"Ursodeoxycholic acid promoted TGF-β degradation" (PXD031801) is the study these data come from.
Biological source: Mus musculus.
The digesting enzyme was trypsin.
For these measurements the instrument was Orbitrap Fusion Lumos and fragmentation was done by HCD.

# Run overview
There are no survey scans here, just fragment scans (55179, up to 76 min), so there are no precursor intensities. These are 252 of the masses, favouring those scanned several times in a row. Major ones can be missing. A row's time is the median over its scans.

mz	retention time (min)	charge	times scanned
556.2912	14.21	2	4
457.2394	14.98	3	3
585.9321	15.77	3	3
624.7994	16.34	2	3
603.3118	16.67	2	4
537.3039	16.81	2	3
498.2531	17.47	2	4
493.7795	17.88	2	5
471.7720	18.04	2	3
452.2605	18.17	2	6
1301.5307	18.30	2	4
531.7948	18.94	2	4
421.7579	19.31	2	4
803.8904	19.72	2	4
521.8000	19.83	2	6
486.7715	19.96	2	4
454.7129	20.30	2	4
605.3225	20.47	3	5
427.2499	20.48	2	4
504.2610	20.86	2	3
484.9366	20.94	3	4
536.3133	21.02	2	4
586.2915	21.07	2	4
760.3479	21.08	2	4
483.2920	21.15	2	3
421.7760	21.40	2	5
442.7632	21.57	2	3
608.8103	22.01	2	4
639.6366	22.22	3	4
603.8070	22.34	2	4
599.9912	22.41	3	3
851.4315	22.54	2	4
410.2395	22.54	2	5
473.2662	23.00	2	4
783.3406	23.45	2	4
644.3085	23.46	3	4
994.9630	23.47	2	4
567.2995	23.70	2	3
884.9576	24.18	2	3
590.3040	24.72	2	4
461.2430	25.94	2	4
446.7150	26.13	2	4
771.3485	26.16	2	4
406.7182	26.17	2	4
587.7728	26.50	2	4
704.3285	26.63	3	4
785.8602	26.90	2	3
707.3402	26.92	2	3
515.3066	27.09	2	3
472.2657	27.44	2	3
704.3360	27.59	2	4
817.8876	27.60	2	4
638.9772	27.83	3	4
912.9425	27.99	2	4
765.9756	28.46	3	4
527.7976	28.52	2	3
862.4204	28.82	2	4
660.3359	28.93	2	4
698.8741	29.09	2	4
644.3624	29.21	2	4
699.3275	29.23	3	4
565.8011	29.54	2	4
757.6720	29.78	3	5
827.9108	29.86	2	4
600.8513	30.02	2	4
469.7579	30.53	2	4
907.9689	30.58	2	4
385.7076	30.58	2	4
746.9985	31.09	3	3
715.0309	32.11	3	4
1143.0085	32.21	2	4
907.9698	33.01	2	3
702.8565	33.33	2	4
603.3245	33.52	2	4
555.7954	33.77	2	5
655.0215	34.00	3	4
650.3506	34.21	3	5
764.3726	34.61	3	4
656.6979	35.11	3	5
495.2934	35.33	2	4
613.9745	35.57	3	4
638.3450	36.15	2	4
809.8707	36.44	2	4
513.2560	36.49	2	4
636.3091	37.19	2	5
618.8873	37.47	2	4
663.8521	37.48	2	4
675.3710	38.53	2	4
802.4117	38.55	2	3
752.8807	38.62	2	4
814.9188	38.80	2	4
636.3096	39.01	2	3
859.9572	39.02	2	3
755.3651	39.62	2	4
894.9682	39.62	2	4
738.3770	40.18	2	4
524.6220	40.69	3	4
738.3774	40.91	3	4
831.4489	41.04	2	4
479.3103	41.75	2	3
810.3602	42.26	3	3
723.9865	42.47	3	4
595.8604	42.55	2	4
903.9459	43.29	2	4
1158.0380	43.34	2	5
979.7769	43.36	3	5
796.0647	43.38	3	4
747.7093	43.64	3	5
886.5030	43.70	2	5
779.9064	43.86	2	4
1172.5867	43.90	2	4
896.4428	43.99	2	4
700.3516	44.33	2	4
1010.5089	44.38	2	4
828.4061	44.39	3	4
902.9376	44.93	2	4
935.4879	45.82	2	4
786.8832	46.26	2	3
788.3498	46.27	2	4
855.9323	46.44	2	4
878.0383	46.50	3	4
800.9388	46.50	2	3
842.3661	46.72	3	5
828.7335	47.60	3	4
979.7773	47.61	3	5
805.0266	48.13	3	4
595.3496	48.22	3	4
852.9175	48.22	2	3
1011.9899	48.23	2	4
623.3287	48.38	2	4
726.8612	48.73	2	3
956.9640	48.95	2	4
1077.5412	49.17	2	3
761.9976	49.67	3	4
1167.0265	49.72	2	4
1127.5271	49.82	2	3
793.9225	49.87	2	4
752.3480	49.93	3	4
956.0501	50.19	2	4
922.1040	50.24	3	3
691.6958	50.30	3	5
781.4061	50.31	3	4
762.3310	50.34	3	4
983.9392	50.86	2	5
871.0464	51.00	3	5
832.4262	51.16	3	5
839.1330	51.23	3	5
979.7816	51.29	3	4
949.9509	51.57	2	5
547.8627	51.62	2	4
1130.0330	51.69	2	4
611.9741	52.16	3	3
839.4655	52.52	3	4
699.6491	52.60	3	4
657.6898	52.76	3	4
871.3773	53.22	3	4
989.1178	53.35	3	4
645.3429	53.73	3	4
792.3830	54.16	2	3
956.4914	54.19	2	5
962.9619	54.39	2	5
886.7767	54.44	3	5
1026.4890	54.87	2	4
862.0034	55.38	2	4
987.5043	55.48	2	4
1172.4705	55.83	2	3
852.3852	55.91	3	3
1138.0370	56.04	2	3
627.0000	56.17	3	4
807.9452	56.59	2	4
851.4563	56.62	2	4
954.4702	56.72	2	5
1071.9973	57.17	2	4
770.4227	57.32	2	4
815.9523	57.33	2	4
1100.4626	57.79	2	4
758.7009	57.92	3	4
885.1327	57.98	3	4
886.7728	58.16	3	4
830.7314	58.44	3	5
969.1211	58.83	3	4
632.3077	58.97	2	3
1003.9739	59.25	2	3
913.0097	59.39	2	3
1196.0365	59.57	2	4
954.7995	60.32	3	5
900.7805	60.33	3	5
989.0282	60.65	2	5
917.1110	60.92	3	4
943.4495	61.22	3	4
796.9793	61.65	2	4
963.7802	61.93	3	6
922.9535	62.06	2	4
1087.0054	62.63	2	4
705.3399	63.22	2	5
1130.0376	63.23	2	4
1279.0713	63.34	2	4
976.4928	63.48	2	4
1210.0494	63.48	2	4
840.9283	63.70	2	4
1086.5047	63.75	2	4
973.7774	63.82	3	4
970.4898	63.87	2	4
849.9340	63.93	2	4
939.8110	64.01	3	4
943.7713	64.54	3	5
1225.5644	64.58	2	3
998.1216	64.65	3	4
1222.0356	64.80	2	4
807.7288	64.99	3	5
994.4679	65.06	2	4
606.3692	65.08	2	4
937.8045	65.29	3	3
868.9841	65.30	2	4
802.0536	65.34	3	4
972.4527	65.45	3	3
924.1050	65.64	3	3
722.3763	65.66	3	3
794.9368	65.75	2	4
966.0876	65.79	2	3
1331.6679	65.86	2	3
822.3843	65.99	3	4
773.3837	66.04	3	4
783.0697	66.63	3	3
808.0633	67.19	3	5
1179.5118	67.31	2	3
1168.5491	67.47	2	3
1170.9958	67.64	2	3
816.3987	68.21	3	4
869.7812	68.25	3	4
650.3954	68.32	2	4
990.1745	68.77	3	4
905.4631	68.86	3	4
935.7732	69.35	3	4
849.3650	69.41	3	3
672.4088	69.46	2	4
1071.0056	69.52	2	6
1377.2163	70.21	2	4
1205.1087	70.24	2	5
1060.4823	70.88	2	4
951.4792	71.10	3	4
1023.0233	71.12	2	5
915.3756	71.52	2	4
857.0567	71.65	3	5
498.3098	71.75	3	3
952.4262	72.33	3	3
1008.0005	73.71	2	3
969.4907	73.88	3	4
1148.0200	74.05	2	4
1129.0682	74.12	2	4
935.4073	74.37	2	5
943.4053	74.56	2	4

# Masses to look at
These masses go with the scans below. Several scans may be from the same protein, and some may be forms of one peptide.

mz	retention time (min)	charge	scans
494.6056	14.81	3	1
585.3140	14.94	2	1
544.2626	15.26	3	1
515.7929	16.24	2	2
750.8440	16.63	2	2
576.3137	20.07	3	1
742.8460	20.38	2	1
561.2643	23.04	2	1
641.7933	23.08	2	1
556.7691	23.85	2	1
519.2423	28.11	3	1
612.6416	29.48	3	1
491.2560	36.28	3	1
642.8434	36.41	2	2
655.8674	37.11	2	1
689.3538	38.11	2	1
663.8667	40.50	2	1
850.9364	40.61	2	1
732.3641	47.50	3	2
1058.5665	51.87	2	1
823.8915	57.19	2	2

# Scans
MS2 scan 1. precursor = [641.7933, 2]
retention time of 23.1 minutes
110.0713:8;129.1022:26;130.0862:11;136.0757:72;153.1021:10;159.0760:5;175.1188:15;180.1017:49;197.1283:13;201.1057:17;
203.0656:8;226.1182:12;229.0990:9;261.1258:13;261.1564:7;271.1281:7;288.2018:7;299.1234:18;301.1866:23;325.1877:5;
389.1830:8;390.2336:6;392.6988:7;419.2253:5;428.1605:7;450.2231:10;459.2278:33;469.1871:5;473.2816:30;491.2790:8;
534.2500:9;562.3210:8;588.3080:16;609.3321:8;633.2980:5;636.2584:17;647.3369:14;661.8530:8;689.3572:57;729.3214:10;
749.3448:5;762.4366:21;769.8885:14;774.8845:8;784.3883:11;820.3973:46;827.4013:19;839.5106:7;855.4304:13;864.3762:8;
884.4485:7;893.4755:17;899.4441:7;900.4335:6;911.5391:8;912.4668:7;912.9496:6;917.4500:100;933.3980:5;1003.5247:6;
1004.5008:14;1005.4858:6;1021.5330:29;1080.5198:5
Peptide call: SDYPMTDGQLR [very high, 99%]
Fragment matches: y1+ at 175.1188, y2+ at 288.2018, y4+ at 473.2816, y5+ at 588.3080, y6+ at 689.3572, y7+ at 820.3973, y8+ at 917.4500, y8++ at 459.2278, y9+ at 1080.5198, b2+ at 203.0656, y8-H2O+ at 899.4441, y8-H2O++ at 450.2231, internal-PM-CO at 201.1057, internal-PM at 229.0990, imm Y at 136.0757
Likely interfering peptide: LM[Oxidation]QMSLATSGVK, 2+, precursor 641.33. Ions: b2+ at 261.1258, b3+ at 389.1830, y4+ at 390.2336, y5+ at 491.2790, y6+ at 562.3210, y8+ at 762.4366, y9+ at 893.4755, y10+ at 1021.5330

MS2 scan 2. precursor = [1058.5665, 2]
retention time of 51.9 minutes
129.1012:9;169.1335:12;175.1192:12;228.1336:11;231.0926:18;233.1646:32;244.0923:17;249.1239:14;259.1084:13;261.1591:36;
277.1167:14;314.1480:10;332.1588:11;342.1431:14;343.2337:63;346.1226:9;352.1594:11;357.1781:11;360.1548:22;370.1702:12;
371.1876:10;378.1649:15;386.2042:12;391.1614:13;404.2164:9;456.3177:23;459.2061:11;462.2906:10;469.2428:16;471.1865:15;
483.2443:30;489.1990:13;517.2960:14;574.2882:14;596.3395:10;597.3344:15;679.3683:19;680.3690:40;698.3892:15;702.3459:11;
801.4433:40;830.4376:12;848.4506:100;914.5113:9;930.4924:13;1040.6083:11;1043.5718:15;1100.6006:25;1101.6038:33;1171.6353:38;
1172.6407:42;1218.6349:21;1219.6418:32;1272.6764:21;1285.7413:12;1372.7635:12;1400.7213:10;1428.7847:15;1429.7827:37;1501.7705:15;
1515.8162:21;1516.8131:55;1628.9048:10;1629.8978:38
Peptide call: AGSATVLSGSIAGLEGGSQ[Deamidated]LALR [moderate, 75%]; else something else [very low, 25%]
Fragment matches: y1+ at 175.1192, y11+ at 1101.6038, y12+ at 1172.6407, y14+ at 1372.7635, y15+ at 1429.7827, y16+ at 1516.8131, y17+ at 1629.8978, b6-H2O+ at 469.2428

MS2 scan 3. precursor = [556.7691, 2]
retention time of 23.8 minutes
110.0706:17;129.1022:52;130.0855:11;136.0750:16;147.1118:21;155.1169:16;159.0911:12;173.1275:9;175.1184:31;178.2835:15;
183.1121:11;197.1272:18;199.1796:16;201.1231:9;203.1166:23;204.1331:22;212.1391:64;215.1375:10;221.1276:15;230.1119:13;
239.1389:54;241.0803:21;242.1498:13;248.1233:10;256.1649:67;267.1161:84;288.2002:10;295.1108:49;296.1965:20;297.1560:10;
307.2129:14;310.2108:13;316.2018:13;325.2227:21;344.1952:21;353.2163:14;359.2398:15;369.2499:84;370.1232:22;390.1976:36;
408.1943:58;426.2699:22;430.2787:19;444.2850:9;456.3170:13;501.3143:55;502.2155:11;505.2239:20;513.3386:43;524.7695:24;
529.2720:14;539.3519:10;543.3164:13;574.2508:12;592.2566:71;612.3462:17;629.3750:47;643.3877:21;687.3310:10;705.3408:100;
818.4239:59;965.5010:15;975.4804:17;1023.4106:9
Peptide call: M[Oxidation]FILSDGEGK [very high, 99%]
Fragment matches: y1+ at 147.1118, y2+ at 204.1331, y4+ at 390.1976, y5+ at 505.2239, y6+ at 592.2566, y7+ at 705.3408, y8+ at 818.4239, y9+ at 965.5010, b2+ at 295.1108, b3+ at 408.1943, y1-H2O+ at 129.1022, y1-NH3+ at 130.0855, y6-H2O+ at 574.2508, y7-H2O+ at 687.3310, b3-CH4SO+ at 344.1952, a2+ at 267.1161, p-CH4SO++ at 524.7695

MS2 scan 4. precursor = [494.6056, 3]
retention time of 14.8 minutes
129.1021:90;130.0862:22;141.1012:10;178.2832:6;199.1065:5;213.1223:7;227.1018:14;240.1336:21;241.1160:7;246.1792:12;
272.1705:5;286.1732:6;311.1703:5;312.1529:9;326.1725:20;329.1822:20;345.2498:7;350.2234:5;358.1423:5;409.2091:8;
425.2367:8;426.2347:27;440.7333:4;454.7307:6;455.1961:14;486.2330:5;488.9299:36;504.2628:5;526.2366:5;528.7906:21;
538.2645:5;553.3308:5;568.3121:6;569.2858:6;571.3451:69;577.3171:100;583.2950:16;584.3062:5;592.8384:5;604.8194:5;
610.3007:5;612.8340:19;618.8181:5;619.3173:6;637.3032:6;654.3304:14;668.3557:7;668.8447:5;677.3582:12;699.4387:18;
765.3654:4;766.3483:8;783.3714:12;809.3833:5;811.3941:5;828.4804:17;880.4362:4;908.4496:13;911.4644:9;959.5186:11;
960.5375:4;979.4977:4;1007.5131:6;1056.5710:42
Peptide call: KEAPPMEKPEVVK [very high, 99%]
Protein: Small ribosomal subunit protein uS19 (Rps15, P62843)
Fragment matches: y2+ at 246.1792, y3+ at 345.2498, y5+ at 571.3451, y5++ at 286.1732, y6+ at 699.4387, y6++ at 350.2234, y7+ at 828.4804, y8+ at 959.5186, y9+ at 1056.5710, y9++ at 528.7906, y10++ at 577.3171, y11++ at 612.8340, y12++ at 677.3582, b3+ at 329.1822, b4+ at 426.2347, b6+ at 654.3304, b7+ at 783.3714, b8+ at 911.4644, b10++ at 569.2858, b11++ at 618.8181, b12++ at 668.3557, y1-H2O+ at 129.1021, y1-NH3+ at 130.0862, y5-H2O+ at 553.3308, y10-H2O++ at 568.3121, y12-NH3++ at 668.8447, b2-H2O+ at 240.1336, b2-NH3+ at 241.1160, b3-H2O+ at 311.1703, b3-NH3+ at 312.1529, b4-NH3+ at 409.2091, b6-NH3+ at 637.3032, b7-H2O+ at 765.3654, b7-NH3+ at 766.3483, b11-NH3++ at 610.3007, p-NH3+++ at 488.9299, internal-PE-CO at 199.1065, internal-PE at 227.1018, internal-PEV at 326.1725, internal-PME at 358.1423, internal-PEVV at 425.2367, internal-PPME at 455.1961, internal-PPMEK at 583.2950, b11++ M+1 at 619.3173

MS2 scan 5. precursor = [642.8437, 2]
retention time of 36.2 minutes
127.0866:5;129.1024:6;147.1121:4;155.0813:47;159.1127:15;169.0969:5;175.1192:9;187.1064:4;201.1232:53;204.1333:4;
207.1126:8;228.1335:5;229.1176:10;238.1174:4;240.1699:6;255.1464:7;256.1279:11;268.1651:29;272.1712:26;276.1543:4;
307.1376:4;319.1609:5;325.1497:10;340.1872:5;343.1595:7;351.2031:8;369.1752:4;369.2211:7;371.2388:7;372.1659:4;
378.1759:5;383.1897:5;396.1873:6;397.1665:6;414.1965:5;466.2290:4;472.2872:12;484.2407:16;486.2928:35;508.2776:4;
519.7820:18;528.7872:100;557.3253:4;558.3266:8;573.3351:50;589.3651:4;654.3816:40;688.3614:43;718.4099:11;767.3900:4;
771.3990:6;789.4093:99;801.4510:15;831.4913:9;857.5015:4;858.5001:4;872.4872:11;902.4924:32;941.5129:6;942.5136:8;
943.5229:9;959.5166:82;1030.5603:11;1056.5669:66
Peptide call: DIPGLTDTTVPR [very high, 99%]
Protein: Small ribosomal subunit protein eS6 (Rps6, P62754)
Fragment matches: y1+ at 175.1192, y2+ at 272.1712, y3+ at 371.2388, y4+ at 472.2872, y5+ at 573.3351, y6+ at 688.3614, y7+ at 789.4093, y8+ at 902.4924, y9+ at 959.5166, y10+ at 1056.5669, y10++ at 528.7872, b2+ at 229.1176, b4+ at 383.1897, y2-NH3+ at 255.1464, y7-H2O+ at 771.3990, y10-H2O++ at 519.7820, a2+ at 201.1232, internal-PG-CO at 127.0866, internal-PG at 155.0813, internal-IPG at 268.1651, internal-PGLTD at 484.2407

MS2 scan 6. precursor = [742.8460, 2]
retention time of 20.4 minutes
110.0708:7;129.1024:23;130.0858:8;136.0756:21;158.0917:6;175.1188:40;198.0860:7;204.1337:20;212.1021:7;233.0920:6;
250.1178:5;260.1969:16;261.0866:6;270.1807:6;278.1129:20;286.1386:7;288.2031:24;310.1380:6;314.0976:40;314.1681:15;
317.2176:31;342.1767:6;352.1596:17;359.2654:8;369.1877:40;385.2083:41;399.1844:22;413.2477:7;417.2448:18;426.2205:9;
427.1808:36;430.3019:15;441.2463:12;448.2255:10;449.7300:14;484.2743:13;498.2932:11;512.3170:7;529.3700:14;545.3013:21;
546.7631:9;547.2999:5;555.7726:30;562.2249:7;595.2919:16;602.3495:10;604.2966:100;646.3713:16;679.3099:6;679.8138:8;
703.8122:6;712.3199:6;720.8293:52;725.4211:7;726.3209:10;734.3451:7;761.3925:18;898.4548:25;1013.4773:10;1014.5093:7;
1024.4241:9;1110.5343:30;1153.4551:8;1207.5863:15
Peptide call: YNPPDHDVVAMAR [high, 90%]
Protein: Bromodomain-containing protein 2 (Brd2, Q7JJ13)
Fragment matches: y1+ at 175.1188, y5+ at 547.2999, y6+ at 646.3713, y7+ at 761.3925, y8+ at 898.4548, y8++ at 449.7300, y9+ at 1013.4773, y10+ at 1110.5343, y10++ at 555.7726, y11+ at 1207.5863, y11++ at 604.2966, b2+ at 278.1129, y1-NH3+ at 158.0917, y10-H2O++ at 546.7631, y11-H2O++ at 595.2919, b2-NH3+ at 261.0866, a2+ at 250.1178, p-NH3++ at 734.3451, internal-VVA at 270.1807, internal-PPD at 310.1380, internal-DVV at 314.1681, internal-HDV at 352.1596, internal-DVVA at 385.2083, internal-PPDHD at 562.2249, imm H at 110.0708, imm Y at 136.0756

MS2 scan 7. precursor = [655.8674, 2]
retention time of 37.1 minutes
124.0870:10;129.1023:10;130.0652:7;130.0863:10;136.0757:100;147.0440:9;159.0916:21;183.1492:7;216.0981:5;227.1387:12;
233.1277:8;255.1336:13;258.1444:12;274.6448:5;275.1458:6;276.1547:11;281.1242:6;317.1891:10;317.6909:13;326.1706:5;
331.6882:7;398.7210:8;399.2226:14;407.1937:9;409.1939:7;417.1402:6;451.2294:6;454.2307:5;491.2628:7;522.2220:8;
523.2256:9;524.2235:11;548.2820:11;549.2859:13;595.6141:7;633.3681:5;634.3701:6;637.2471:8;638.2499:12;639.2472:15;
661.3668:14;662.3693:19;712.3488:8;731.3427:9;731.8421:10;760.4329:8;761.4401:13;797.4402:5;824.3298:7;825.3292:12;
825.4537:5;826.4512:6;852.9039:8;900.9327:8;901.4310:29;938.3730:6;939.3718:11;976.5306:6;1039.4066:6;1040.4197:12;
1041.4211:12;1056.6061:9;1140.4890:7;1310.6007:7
Peptide call: [Delta:H(2)C(2)]-VEAQLQELQVK [very low, 35%]; else something else [moderate, 65%]
Fragment matches: y9+ at 1056.6061, b2+ at 255.1336, b3+ at 326.1706, b4+ at 454.2307, y1-H2O+ at 129.1023, y1-NH3+ at 130.0863, a2+ at 227.1387

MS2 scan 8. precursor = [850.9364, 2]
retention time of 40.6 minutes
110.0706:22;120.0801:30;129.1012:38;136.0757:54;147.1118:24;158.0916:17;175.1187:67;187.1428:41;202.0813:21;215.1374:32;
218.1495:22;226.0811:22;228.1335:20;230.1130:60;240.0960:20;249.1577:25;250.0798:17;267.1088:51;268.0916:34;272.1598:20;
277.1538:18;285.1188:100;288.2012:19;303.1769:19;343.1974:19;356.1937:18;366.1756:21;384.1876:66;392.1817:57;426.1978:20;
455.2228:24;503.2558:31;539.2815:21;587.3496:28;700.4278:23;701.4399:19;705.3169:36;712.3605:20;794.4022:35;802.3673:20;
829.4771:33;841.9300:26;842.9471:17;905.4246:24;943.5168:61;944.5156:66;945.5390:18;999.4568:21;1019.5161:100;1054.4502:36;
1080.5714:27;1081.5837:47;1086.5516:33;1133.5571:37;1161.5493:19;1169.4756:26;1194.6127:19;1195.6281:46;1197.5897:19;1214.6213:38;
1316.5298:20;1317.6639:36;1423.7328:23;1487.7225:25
Peptide call: [Acetyl]-NQVALNPQNTVFDAK [moderate, 80%]; else something else [very low, 20%]
Fragment matches: y1+ at 147.1118, y2+ at 218.1495, y7+ at 794.4022, y9+ at 1019.5161, y10+ at 1133.5571, b2+ at 285.1188, b3+ at 384.1876, b4+ at 455.2228, y1-H2O+ at 129.1012, b2-H2O+ at 267.1088, b2-NH3+ at 268.0916, b3-H2O+ at 366.1756, a3+ at 356.1937, p-H2O++ at 841.9300, imm F at 120.0801

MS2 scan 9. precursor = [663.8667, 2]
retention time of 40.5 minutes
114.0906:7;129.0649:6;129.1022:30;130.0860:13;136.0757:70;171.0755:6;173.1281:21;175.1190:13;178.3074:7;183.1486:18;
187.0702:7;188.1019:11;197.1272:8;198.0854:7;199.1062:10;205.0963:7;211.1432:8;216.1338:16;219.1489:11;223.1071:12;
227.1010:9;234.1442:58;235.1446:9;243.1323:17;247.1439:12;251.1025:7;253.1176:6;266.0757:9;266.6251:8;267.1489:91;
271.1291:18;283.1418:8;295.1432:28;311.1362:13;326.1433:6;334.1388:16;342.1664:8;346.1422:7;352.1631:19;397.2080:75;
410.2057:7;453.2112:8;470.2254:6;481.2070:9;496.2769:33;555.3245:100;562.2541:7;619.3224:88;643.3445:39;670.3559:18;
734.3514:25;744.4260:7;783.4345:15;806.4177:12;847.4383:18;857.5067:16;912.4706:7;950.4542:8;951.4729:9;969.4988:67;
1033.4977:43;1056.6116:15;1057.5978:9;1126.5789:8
Peptide call: [Acetyl]-VEAQLQELQVK [very low, 30%]; else something else [moderate, 70%]
Fragment matches: y6+ at 744.4260, y7+ at 857.5067, y9+ at 1056.6116, b2+ at 271.1291, b3+ at 342.1664, b4+ at 470.2254, y1-H2O+ at 129.1022, y1-NH3+ at 130.0860, b2-H2O+ at 253.1176, a1+ at 114.0906, a2+ at 243.1323

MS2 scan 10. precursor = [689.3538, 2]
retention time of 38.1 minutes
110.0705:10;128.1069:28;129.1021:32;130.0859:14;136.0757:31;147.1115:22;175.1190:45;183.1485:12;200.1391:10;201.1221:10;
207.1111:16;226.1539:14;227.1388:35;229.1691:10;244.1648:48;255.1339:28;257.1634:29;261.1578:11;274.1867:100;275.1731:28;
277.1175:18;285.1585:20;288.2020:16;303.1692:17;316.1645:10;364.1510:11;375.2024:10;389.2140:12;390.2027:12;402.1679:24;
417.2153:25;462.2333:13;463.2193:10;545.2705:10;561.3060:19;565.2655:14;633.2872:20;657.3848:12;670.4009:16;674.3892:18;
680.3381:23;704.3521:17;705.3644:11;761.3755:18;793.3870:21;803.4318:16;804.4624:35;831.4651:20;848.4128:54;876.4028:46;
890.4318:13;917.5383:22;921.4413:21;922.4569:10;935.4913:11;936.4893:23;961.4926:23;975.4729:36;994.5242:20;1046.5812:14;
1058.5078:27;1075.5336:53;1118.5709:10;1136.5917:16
Peptide call: [Acetyl]-LFNLSKEDDVR [moderate, 75%]; else something else [very low, 25%]
Protein: Small ribosomal subunit protein eS6 (Rps6, P62754), if the peptide is right
Fragment matches: y1+ at 175.1190, y2+ at 274.1867, y3+ at 389.2140, y5+ at 633.2872, y6+ at 761.3755, y7+ at 848.4128, y8+ at 961.4926, y9+ at 1075.5336, b2+ at 303.1692, b3+ at 417.2153, y2-NH3+ at 257.1634, y9-NH3+ at 1058.5078, b2-H2O+ at 285.1585, a1+ at 128.1069, a2+ at 275.1731, p-H2O++ at 680.3381, internal-FNL at 375.2024, internal-FNLS at 462.2333

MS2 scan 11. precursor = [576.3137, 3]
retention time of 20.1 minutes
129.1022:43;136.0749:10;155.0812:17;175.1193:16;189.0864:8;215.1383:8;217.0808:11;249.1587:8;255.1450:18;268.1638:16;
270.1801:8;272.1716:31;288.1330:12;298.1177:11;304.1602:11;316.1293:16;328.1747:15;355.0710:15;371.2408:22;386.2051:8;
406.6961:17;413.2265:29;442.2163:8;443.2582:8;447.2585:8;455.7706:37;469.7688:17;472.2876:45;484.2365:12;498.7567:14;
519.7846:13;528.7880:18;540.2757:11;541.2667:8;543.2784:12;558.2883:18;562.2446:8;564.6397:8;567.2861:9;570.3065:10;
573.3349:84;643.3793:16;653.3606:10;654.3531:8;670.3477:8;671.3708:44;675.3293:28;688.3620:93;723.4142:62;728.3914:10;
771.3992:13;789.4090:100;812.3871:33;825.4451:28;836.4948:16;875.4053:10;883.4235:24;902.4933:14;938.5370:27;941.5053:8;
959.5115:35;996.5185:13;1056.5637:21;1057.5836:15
Against scan 5, this peptide measures about 442.25 Da heavier. Shared peaks include scan 5's y4+, y5+, y6+, y7+, y8+, y9+, y10+ and y10++. Moved by the same mass: scan 5's b2+ to 671.3708 (b6+ here), b4+ to 825.4451 (b8+ here).
Peptide call: KGEKDIPGLTDTTVPR [very high, 99%]
Protein: Small ribosomal subunit protein eS6 (Rps6, P62754)
Fragment matches: y1+ at 175.1193, y2+ at 272.1716, y3+ at 371.2408, y4+ at 472.2876, y5+ at 573.3349, y6+ at 688.3620, y7+ at 789.4090, y8+ at 902.4933, y9+ at 959.5115, y10+ at 1056.5637, y10++ at 528.7880, b4+ at 443.2582, b5+ at 558.2883, b6+ at 671.3708, b8+ at 825.4451, b8++ at 413.2265, b9+ at 938.5370, b9++ at 469.7688, b14++ at 728.3914, y2-NH3+ at 255.1450, y6-H2O+ at 670.3477, y7-H2O++ at 386.2051, y9-H2O+ at 941.5053, y10-H2O++ at 519.7846, b5-H2O+ at 540.2757, b5-NH3+ at 541.2667, b6-H2O+ at 653.3606, a6+ at 643.3793, p-H2O+++ at 570.3065, internal-PG at 155.0812, internal-TD-CO at 189.0864, internal-LT at 215.1383, internal-TD at 217.0808, internal-IPG at 268.1638, internal-PGLTD at 484.2365

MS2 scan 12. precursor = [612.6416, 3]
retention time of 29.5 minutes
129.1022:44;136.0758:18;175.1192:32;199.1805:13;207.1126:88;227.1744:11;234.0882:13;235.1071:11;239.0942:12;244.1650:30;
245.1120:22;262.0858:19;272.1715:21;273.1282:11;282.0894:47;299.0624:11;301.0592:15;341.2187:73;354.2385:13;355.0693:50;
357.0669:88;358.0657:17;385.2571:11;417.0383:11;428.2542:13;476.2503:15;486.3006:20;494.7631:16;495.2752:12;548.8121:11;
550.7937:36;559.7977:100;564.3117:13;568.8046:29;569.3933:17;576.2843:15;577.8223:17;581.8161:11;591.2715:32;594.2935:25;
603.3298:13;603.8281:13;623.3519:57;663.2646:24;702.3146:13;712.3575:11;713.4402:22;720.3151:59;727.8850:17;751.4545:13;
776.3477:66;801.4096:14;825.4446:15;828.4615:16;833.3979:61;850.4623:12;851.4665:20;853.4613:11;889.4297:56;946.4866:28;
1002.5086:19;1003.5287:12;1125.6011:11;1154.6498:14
Peptide call: no confident match
Part of the spectrum fits: KM[Oxidation]EEEILLLEDQNSK, 3+, precursor 612.31. Ions: y5+ at 591.2715, b5+ at 663.2646, y6+ at 720.3151, b6+ at 776.3477, y7+ at 833.3979, b7+ at 889.4297, y8+ at 946.4866

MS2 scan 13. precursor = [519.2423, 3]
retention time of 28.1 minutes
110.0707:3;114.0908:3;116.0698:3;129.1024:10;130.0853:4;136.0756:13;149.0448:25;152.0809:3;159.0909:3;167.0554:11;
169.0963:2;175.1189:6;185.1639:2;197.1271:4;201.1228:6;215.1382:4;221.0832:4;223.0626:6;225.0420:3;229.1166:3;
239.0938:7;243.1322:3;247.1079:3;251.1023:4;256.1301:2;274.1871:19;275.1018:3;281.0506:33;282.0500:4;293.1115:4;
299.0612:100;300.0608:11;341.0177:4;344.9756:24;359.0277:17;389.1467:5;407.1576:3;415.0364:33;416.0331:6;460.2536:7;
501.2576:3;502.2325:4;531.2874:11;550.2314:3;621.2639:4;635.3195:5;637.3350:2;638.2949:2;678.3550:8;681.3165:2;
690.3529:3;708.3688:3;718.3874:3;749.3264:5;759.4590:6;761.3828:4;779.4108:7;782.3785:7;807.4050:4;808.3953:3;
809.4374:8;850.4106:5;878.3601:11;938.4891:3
Peptide call: DYRDAQEFAADVR [very high, 99%]
Protein: Bromodomain-containing protein 2 (Brd2, Q7JJ13)
Fragment matches: y1+ at 175.1189, y2+ at 274.1871, y4+ at 460.2536, y5+ at 531.2874, y6+ at 678.3550, y7+ at 807.4050, b4+ at 550.2314, b5+ at 621.2639, b6+ at 749.3264, b7+ at 878.3601, a2+ at 251.1023, imm Y at 136.0756

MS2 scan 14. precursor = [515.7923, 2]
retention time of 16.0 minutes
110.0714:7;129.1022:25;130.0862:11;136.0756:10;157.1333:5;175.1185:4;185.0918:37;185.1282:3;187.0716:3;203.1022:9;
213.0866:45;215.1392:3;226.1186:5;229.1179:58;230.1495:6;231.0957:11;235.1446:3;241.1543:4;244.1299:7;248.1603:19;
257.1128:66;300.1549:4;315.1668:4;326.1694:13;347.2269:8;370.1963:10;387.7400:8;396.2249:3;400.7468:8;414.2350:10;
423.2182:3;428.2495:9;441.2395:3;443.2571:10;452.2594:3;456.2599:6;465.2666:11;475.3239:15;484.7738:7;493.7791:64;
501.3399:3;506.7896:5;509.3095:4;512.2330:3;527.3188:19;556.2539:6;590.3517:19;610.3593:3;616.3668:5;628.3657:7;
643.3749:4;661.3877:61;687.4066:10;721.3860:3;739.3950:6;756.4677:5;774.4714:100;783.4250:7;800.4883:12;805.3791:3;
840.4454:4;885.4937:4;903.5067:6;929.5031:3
Peptide call: [Delta:H(2)C(2)]-TELADKVTK [moderate, 70%]; else something else [very low, 30%]
Fragment matches: y2+ at 248.1603, y3+ at 347.2269, y4+ at 475.3239, y5+ at 590.3517, y6+ at 661.3877, y7+ at 774.4714, y7++ at 387.7400, y8+ at 903.5067, y8++ at 452.2594, b2+ at 257.1128, b3+ at 370.1963, b4+ at 441.2395, b5+ at 556.2539, b7+ at 783.4250, y1-H2O+ at 129.1022, y1-NH3+ at 130.0862, y2-H2O+ at 230.1495, y6-H2O+ at 643.3749, y7-H2O+ at 756.4677, y8-H2O+ at 885.4937, y8-H2O++ at 443.2571, b4-H2O+ at 423.2182, a2+ at 229.1179, p-H2O++ at 506.7896, internal-LA-CO at 157.1333, internal-LA at 185.1282, internal-AD at 187.0716, internal-DK at 244.1299, internal-LAD at 300.1549, internal-ADK at 315.1668, internal-ADKV at 414.2350, internal-LADK at 428.2495

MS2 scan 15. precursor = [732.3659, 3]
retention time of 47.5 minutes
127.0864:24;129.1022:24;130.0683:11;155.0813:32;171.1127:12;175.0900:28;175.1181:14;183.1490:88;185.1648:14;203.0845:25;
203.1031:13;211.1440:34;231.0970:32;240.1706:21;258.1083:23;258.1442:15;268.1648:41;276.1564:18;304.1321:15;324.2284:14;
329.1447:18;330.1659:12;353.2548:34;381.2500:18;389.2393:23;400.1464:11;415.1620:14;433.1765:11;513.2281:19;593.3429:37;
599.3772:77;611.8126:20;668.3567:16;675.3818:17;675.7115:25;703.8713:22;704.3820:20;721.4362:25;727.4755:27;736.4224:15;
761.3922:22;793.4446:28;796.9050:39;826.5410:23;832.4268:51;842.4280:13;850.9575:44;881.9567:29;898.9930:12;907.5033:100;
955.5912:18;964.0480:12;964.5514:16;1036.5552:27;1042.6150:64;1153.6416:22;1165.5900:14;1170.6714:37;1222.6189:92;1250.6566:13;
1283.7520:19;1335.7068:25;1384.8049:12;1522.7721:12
Peptide call: MATEVAADALGEEWKGYVVR [very high, 99%]
Protein: Small ribosomal subunit protein eS6 (Rps6, P62754)
Fragment matches: y1+ at 175.1181, y5+ at 593.3429, y6+ at 721.4362, y7+ at 907.5033, y8+ at 1036.5552, y9+ at 1165.5900, y10+ at 1222.6189, y10++ at 611.8126, y11+ at 1335.7068, y11++ at 668.3567, y12++ at 703.8713, y13++ at 761.3922, y14++ at 796.9050, y15++ at 832.4268, y16++ at 881.9567, b2+ at 203.0845, b3+ at 304.1321, b4+ at 433.1765, b4-H2O+ at 415.1620, a2+ at 175.0900, internal-AAD at 258.1083, internal-AADA at 329.1447, internal-TEV at 330.1659
Likely interfering peptide: IGPILDNSTLQSEVKPILEK, 3+, precursor 732.08. Ions: b2+ at 171.1127, b3+ at 268.1648, y2+ at 276.1564, b4+ at 381.2500, y3+ at 389.2393, y5+ at 599.3772, y7+ at 826.5410, y9+ at 1042.6150, y10+ at 1170.6714, y11+ at 1283.7520, y12+ at 1384.8049

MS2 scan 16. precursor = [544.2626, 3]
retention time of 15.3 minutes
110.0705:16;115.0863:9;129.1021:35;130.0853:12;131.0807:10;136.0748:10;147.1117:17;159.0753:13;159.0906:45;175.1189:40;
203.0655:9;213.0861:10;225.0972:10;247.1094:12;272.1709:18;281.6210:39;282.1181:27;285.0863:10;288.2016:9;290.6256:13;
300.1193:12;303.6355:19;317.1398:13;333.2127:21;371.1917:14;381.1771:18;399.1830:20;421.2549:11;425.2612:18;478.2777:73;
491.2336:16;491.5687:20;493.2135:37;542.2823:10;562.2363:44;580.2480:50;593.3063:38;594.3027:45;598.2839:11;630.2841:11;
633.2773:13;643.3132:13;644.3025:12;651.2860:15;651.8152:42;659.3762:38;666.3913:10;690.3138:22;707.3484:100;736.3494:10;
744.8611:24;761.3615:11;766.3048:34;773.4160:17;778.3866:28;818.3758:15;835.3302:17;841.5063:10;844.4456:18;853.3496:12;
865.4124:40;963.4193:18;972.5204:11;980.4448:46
Peptide call: AAWDSQQANPHHLR [high, 90%]
Fragment matches: y1+ at 175.1189, y2+ at 288.2016, y3+ at 425.2612, y5+ at 659.3762, y6+ at 773.4160, y7+ at 844.4456, y8+ at 972.5204, y10++ at 594.3027, y11++ at 651.8152, y12++ at 744.8611, y9-NH3++ at 542.2823, y11-NH3++ at 643.3132, y12-NH3++ at 736.3494, a2+ at 115.0863, imm H at 110.0705, imm W at 159.0906

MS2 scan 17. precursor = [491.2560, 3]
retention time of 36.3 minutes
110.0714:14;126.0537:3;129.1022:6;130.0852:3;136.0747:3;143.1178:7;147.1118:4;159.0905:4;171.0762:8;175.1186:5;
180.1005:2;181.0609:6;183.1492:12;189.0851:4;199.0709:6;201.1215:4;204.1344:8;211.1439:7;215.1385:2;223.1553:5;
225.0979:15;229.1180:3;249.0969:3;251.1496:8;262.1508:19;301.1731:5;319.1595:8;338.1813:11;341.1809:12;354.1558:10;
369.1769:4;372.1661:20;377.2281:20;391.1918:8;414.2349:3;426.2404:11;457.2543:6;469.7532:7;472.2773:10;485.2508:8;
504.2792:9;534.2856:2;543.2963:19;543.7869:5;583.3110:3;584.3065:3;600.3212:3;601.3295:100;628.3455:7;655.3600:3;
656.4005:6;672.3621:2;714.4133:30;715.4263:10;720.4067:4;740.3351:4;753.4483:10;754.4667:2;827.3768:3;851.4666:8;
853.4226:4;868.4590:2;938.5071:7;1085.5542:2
Peptide call: ESGLFSHLPLESR [very high, 99%]
Fragment matches: y1+ at 175.1186, y2+ at 262.1508, y3+ at 391.1918, y4+ at 504.2792, y5+ at 601.3295, y5++ at 301.1731, y6+ at 714.4133, y7+ at 851.4666, y7++ at 426.2404, y8+ at 938.5071, y8++ at 469.7532, y9+ at 1085.5542, y9++ at 543.2963, y11++ at 628.3455, y5-H2O+ at 583.3110, y5-NH3+ at 584.3065, y9-H2O++ at 534.2856, b2-H2O+ at 199.0709, b4-H2O+ at 369.1769, b7-H2O+ at 740.3351, b8-H2O+ at 853.4226, a2+ at 189.0851, p-H2O+++ at 485.2508, internal-LP-CO at 183.1492, internal-LP at 211.1439, internal-HL-CO at 223.1553, internal-SH at 225.0979, internal-HL at 251.1496, internal-SHL at 338.1813, internal-FSH-H2O at 354.1558, internal-FSH at 372.1661, imm H at 110.0714

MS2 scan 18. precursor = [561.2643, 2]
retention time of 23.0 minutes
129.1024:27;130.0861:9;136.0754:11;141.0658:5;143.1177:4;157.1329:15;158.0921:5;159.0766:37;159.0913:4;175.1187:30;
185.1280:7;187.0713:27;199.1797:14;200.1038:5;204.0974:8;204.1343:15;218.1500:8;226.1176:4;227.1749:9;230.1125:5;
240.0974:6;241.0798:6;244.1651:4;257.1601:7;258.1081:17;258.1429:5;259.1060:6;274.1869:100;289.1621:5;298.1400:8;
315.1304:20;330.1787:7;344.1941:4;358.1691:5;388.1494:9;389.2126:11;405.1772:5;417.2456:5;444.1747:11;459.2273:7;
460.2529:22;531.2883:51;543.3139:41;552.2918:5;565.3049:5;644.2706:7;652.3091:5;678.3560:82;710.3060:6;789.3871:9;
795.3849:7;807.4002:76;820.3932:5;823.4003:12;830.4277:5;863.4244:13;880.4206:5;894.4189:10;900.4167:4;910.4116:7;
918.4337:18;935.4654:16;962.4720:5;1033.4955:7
Compared with scan 13, the neutral mass is about 434.19 Da lighter. The peaks in common include that scan's y1+, y2+, y4+, y5+, y6+ and y7+. Shifted by that mass: that scan's b5+ to 187.0713 (b2+ here), b6+ to 315.1304 (b3+ here), b7+ to 444.1747 (b4+ here).
Peptide call: DAQEFAADVR [very high, 99%]
Protein: Bromodomain-containing protein 2 (Brd2, Q7JJ13)
Fragment matches: y1+ at 175.1187, y2+ at 274.1869, y3+ at 389.2126, y4+ at 460.2529, y5+ at 531.2883, y6+ at 678.3560, y7+ at 807.4002, y8+ at 935.4654, b2+ at 187.0713, b3+ at 315.1304, b4+ at 444.1747, y1-NH3+ at 158.0921, y2-NH3+ at 257.1601, y7-H2O+ at 789.3871, y8-NH3+ at 918.4337, y8-H2O++ at 459.2273, b6-H2O+ at 644.2706, a2+ at 159.0766, internal-AQ at 200.1038, internal-QE-CO at 230.1125, internal-QE-H2O at 240.0974, internal-QE at 258.1081, internal-QEF at 405.1772

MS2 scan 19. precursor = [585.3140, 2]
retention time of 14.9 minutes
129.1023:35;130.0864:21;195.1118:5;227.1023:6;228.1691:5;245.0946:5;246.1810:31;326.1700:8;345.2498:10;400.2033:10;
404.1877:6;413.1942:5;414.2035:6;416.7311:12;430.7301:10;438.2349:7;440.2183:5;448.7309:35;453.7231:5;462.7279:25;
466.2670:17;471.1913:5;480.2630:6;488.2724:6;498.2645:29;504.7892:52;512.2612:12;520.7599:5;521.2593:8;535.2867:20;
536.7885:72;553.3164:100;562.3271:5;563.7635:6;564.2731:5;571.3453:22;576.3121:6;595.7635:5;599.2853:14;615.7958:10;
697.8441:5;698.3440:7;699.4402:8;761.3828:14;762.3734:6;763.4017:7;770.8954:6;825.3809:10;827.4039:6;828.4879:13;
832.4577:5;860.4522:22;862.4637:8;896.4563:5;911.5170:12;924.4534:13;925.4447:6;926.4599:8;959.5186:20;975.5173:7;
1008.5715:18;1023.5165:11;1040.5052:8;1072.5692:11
Relative to scan 4, this peptide measures about 312.18 Da lighter. Shared peaks include that scan's y2+, y3+, y5+, y6+ and y7+. Moved by the same mass, divided by the ion's charge: scan 4's b7+ to 471.1913 (b4+ here), b8+ to 599.2853 (b5+ here), b10++ to 413.1942 (b7++ here), b11++ to 462.7279 (b8++ here), b12++ to 512.2612 (b9++ here).
Peptide call: PPM[Oxidation]EKPEVVK [very high, 98%]
Protein: Small ribosomal subunit protein uS19 (Rps15, P62843)
Fragment matches: y2+ at 246.1810, y3+ at 345.2498, y5+ at 571.3453, y6+ at 699.4402, y7+ at 828.4879, y8+ at 975.5173, y9+ at 1072.5692, y9++ at 536.7885, b2+ at 195.1118, b4+ at 471.1913, b5+ at 599.2853, b7+ at 825.3809, b7++ at 413.1942, b8+ at 924.4534, b8++ at 462.7279, b9+ at 1023.5165, b9++ at 512.2612, y1-H2O+ at 129.1023, y1-NH3+ at 130.0864, y2-H2O+ at 228.1691, y8-CH4SO+ at 911.5170, y9-CH4SO+ at 1008.5715, y9-CH4SO++ at 504.7892, b5-CH4SO+ at 535.2867, b7-CH4SO+ at 761.3828, b7-H2O++ at 404.1877, b8-CH4SO+ at 860.4522, b8-H2O++ at 453.7231, b9-CH4SO+ at 959.5186, a8+ at 896.4563, p-CH4SO++ at 553.3164, p-H2O++ at 576.3121, internal-PEV at 326.1700

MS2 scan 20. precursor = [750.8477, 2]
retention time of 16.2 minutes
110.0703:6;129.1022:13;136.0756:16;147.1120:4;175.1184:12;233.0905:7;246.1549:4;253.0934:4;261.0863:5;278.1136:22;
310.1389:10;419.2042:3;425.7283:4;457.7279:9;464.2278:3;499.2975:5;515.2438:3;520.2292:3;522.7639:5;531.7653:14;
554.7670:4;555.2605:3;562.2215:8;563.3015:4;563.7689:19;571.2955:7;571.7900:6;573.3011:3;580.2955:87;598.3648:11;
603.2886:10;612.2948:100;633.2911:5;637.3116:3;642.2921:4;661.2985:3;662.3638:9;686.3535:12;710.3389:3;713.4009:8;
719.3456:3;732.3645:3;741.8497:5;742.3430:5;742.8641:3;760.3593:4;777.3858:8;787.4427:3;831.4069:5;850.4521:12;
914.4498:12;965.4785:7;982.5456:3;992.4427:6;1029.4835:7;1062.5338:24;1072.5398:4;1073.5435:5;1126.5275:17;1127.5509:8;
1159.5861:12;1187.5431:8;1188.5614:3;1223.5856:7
Relative to scan 6, this peptide measures about 16.00 Da heavier. Recurring here: that scan's b2+ and y1+. Shifted by that mass, divided by the ion's charge: scan 6's y5+ to 563.3015, y6+ to 662.3638, y7+ to 777.3858, y8+ to 914.4498, y8++ to 457.7279.
Peptide call: YNPPDHDVVAM[Oxidation]AR [very high, 99%]
Protein: Bromodomain-containing protein 2 (Brd2, Q7JJ13)
Fragment matches: y1+ at 175.1184, y2+ at 246.1549, y4+ at 464.2278, y5+ at 563.3015, y6+ at 662.3638, y7+ at 777.3858, y8+ at 914.4498, y8++ at 457.7279, y9+ at 1029.4835, y9++ at 515.2438, y10+ at 1126.5275, y10++ at 563.7689, y11+ at 1223.5856, y11++ at 612.2948, b2+ at 278.1136, y5-CH4SO+ at 499.2975, y6-CH4SO+ at 598.3648, y7-NH3+ at 760.3593, y8-CH4SO+ at 850.4521, y8-CH4SO++ at 425.7283, y9-CH4SO+ at 965.4785, y10-CH4SO+ at 1062.5338, y10-CH4SO++ at 531.7653, y10-NH3++ at 555.2605, y11-CH4SO+ at 1159.5861, y11-CH4SO++ at 580.2955, y11-H2O++ at 603.2886, b2-NH3+ at 261.0863, p-H2O++ at 741.8497, p-NH3++ at 742.3430, internal-DH at 253.0934, internal-PPD at 310.1389, internal-PPDHD at 562.2215, imm H at 110.0703, imm Y at 136.0756

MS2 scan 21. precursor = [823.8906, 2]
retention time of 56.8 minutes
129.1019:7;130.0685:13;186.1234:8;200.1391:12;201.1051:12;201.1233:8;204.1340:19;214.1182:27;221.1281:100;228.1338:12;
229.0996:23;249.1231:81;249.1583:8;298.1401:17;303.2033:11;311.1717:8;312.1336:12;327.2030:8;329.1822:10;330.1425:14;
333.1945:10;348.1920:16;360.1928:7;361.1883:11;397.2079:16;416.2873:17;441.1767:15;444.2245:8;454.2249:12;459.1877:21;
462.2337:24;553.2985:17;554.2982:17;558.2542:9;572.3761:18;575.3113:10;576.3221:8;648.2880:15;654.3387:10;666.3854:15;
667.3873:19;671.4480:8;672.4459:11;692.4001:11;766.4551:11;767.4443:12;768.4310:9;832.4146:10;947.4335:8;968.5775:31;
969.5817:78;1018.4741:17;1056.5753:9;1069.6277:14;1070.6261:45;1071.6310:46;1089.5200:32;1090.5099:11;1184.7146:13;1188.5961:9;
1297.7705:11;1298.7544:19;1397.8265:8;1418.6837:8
Peptide call: [Delta:H(2)C(2)]-MATEVAADALGEEWK [high, 85%]; else something else [very low, 15%]
Protein: Small ribosomal subunit protein eS6 (Rps6, P62754)
Fragment matches: y2+ at 333.1945, y3+ at 462.2337, y5+ at 648.2880, y7+ at 832.4146, y8+ at 947.4335, y9+ at 1018.4741, y10+ at 1089.5200, y11+ at 1188.5961, y13+ at 1418.6837, b2+ at 229.0996, b3+ at 330.1425, b4+ at 459.1877, b5+ at 558.2542, y1-H2O+ at 129.1019, y3-H2O+ at 444.2245, b3-H2O+ at 312.1336, b4-H2O+ at 441.1767, a1+ at 130.0685, a2+ at 201.1051

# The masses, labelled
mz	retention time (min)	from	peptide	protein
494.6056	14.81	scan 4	KEAPPMEKPEVVK	Rps15
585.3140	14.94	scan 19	PPM[Oxidation]EKPEVVK	Rps15
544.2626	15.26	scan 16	AAWDSQQANPHHLR	-
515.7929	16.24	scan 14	[Delta:H(2)C(2)]-TELADKVTK (uncertain)	-
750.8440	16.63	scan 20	YNPPDHDVVAM[Oxidation]AR	Brd2
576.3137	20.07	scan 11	KGEKDIPGLTDTTVPR	Rps6
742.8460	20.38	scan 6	YNPPDHDVVAMAR	Brd2
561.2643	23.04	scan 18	DAQEFAADVR	Brd2
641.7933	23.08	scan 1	SDYPMTDGQLR	-
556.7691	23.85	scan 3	M[Oxidation]FILSDGEGK	-
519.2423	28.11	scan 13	DYRDAQEFAADVR	Brd2
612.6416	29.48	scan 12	no label	-
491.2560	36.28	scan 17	ESGLFSHLPLESR	-
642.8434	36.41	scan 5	DIPGLTDTTVPR	Rps6
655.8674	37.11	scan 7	[Delta:H(2)C(2)]-VEAQLQELQVK (only a guess)	-
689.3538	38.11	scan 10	[Acetyl]-LFNLSKEDDVR (uncertain)	Rps6, if the peptide is right
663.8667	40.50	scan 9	[Acetyl]-VEAQLQELQVK (only a guess)	-
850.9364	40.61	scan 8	[Acetyl]-NQVALNPQNTVFDAK (uncertain)	-
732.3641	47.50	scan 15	MATEVAADALGEEWKGYVVR	Rps6
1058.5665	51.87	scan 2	AGSATVLSGSIAGLEGGSQ[Deamidated]LALR (uncertain)	-
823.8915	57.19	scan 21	[Delta:H(2)C(2)]-MATEVAADALGEEWK	Rps6

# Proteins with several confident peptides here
- Scans 4 and 19: 2 peptides of Small ribosomal subunit protein uS19 (Rps15, P62843). These scans cover residues 65-77 of its 145 residues.
- Scans 5, 11, 15 and 21: 4 peptides of Small ribosomal subunit protein eS6 (Rps6, P62754). These scans cover residues 32-51 and 116-131 of its 249 residues. Scan 10 may belong here too.
- Scans 6, 13, 18 and 20: 3 peptides of Bromodomain-containing protein 2 (Brd2, Q7JJ13). These scans cover residues 406-418 and 427-439 of its 798 residues.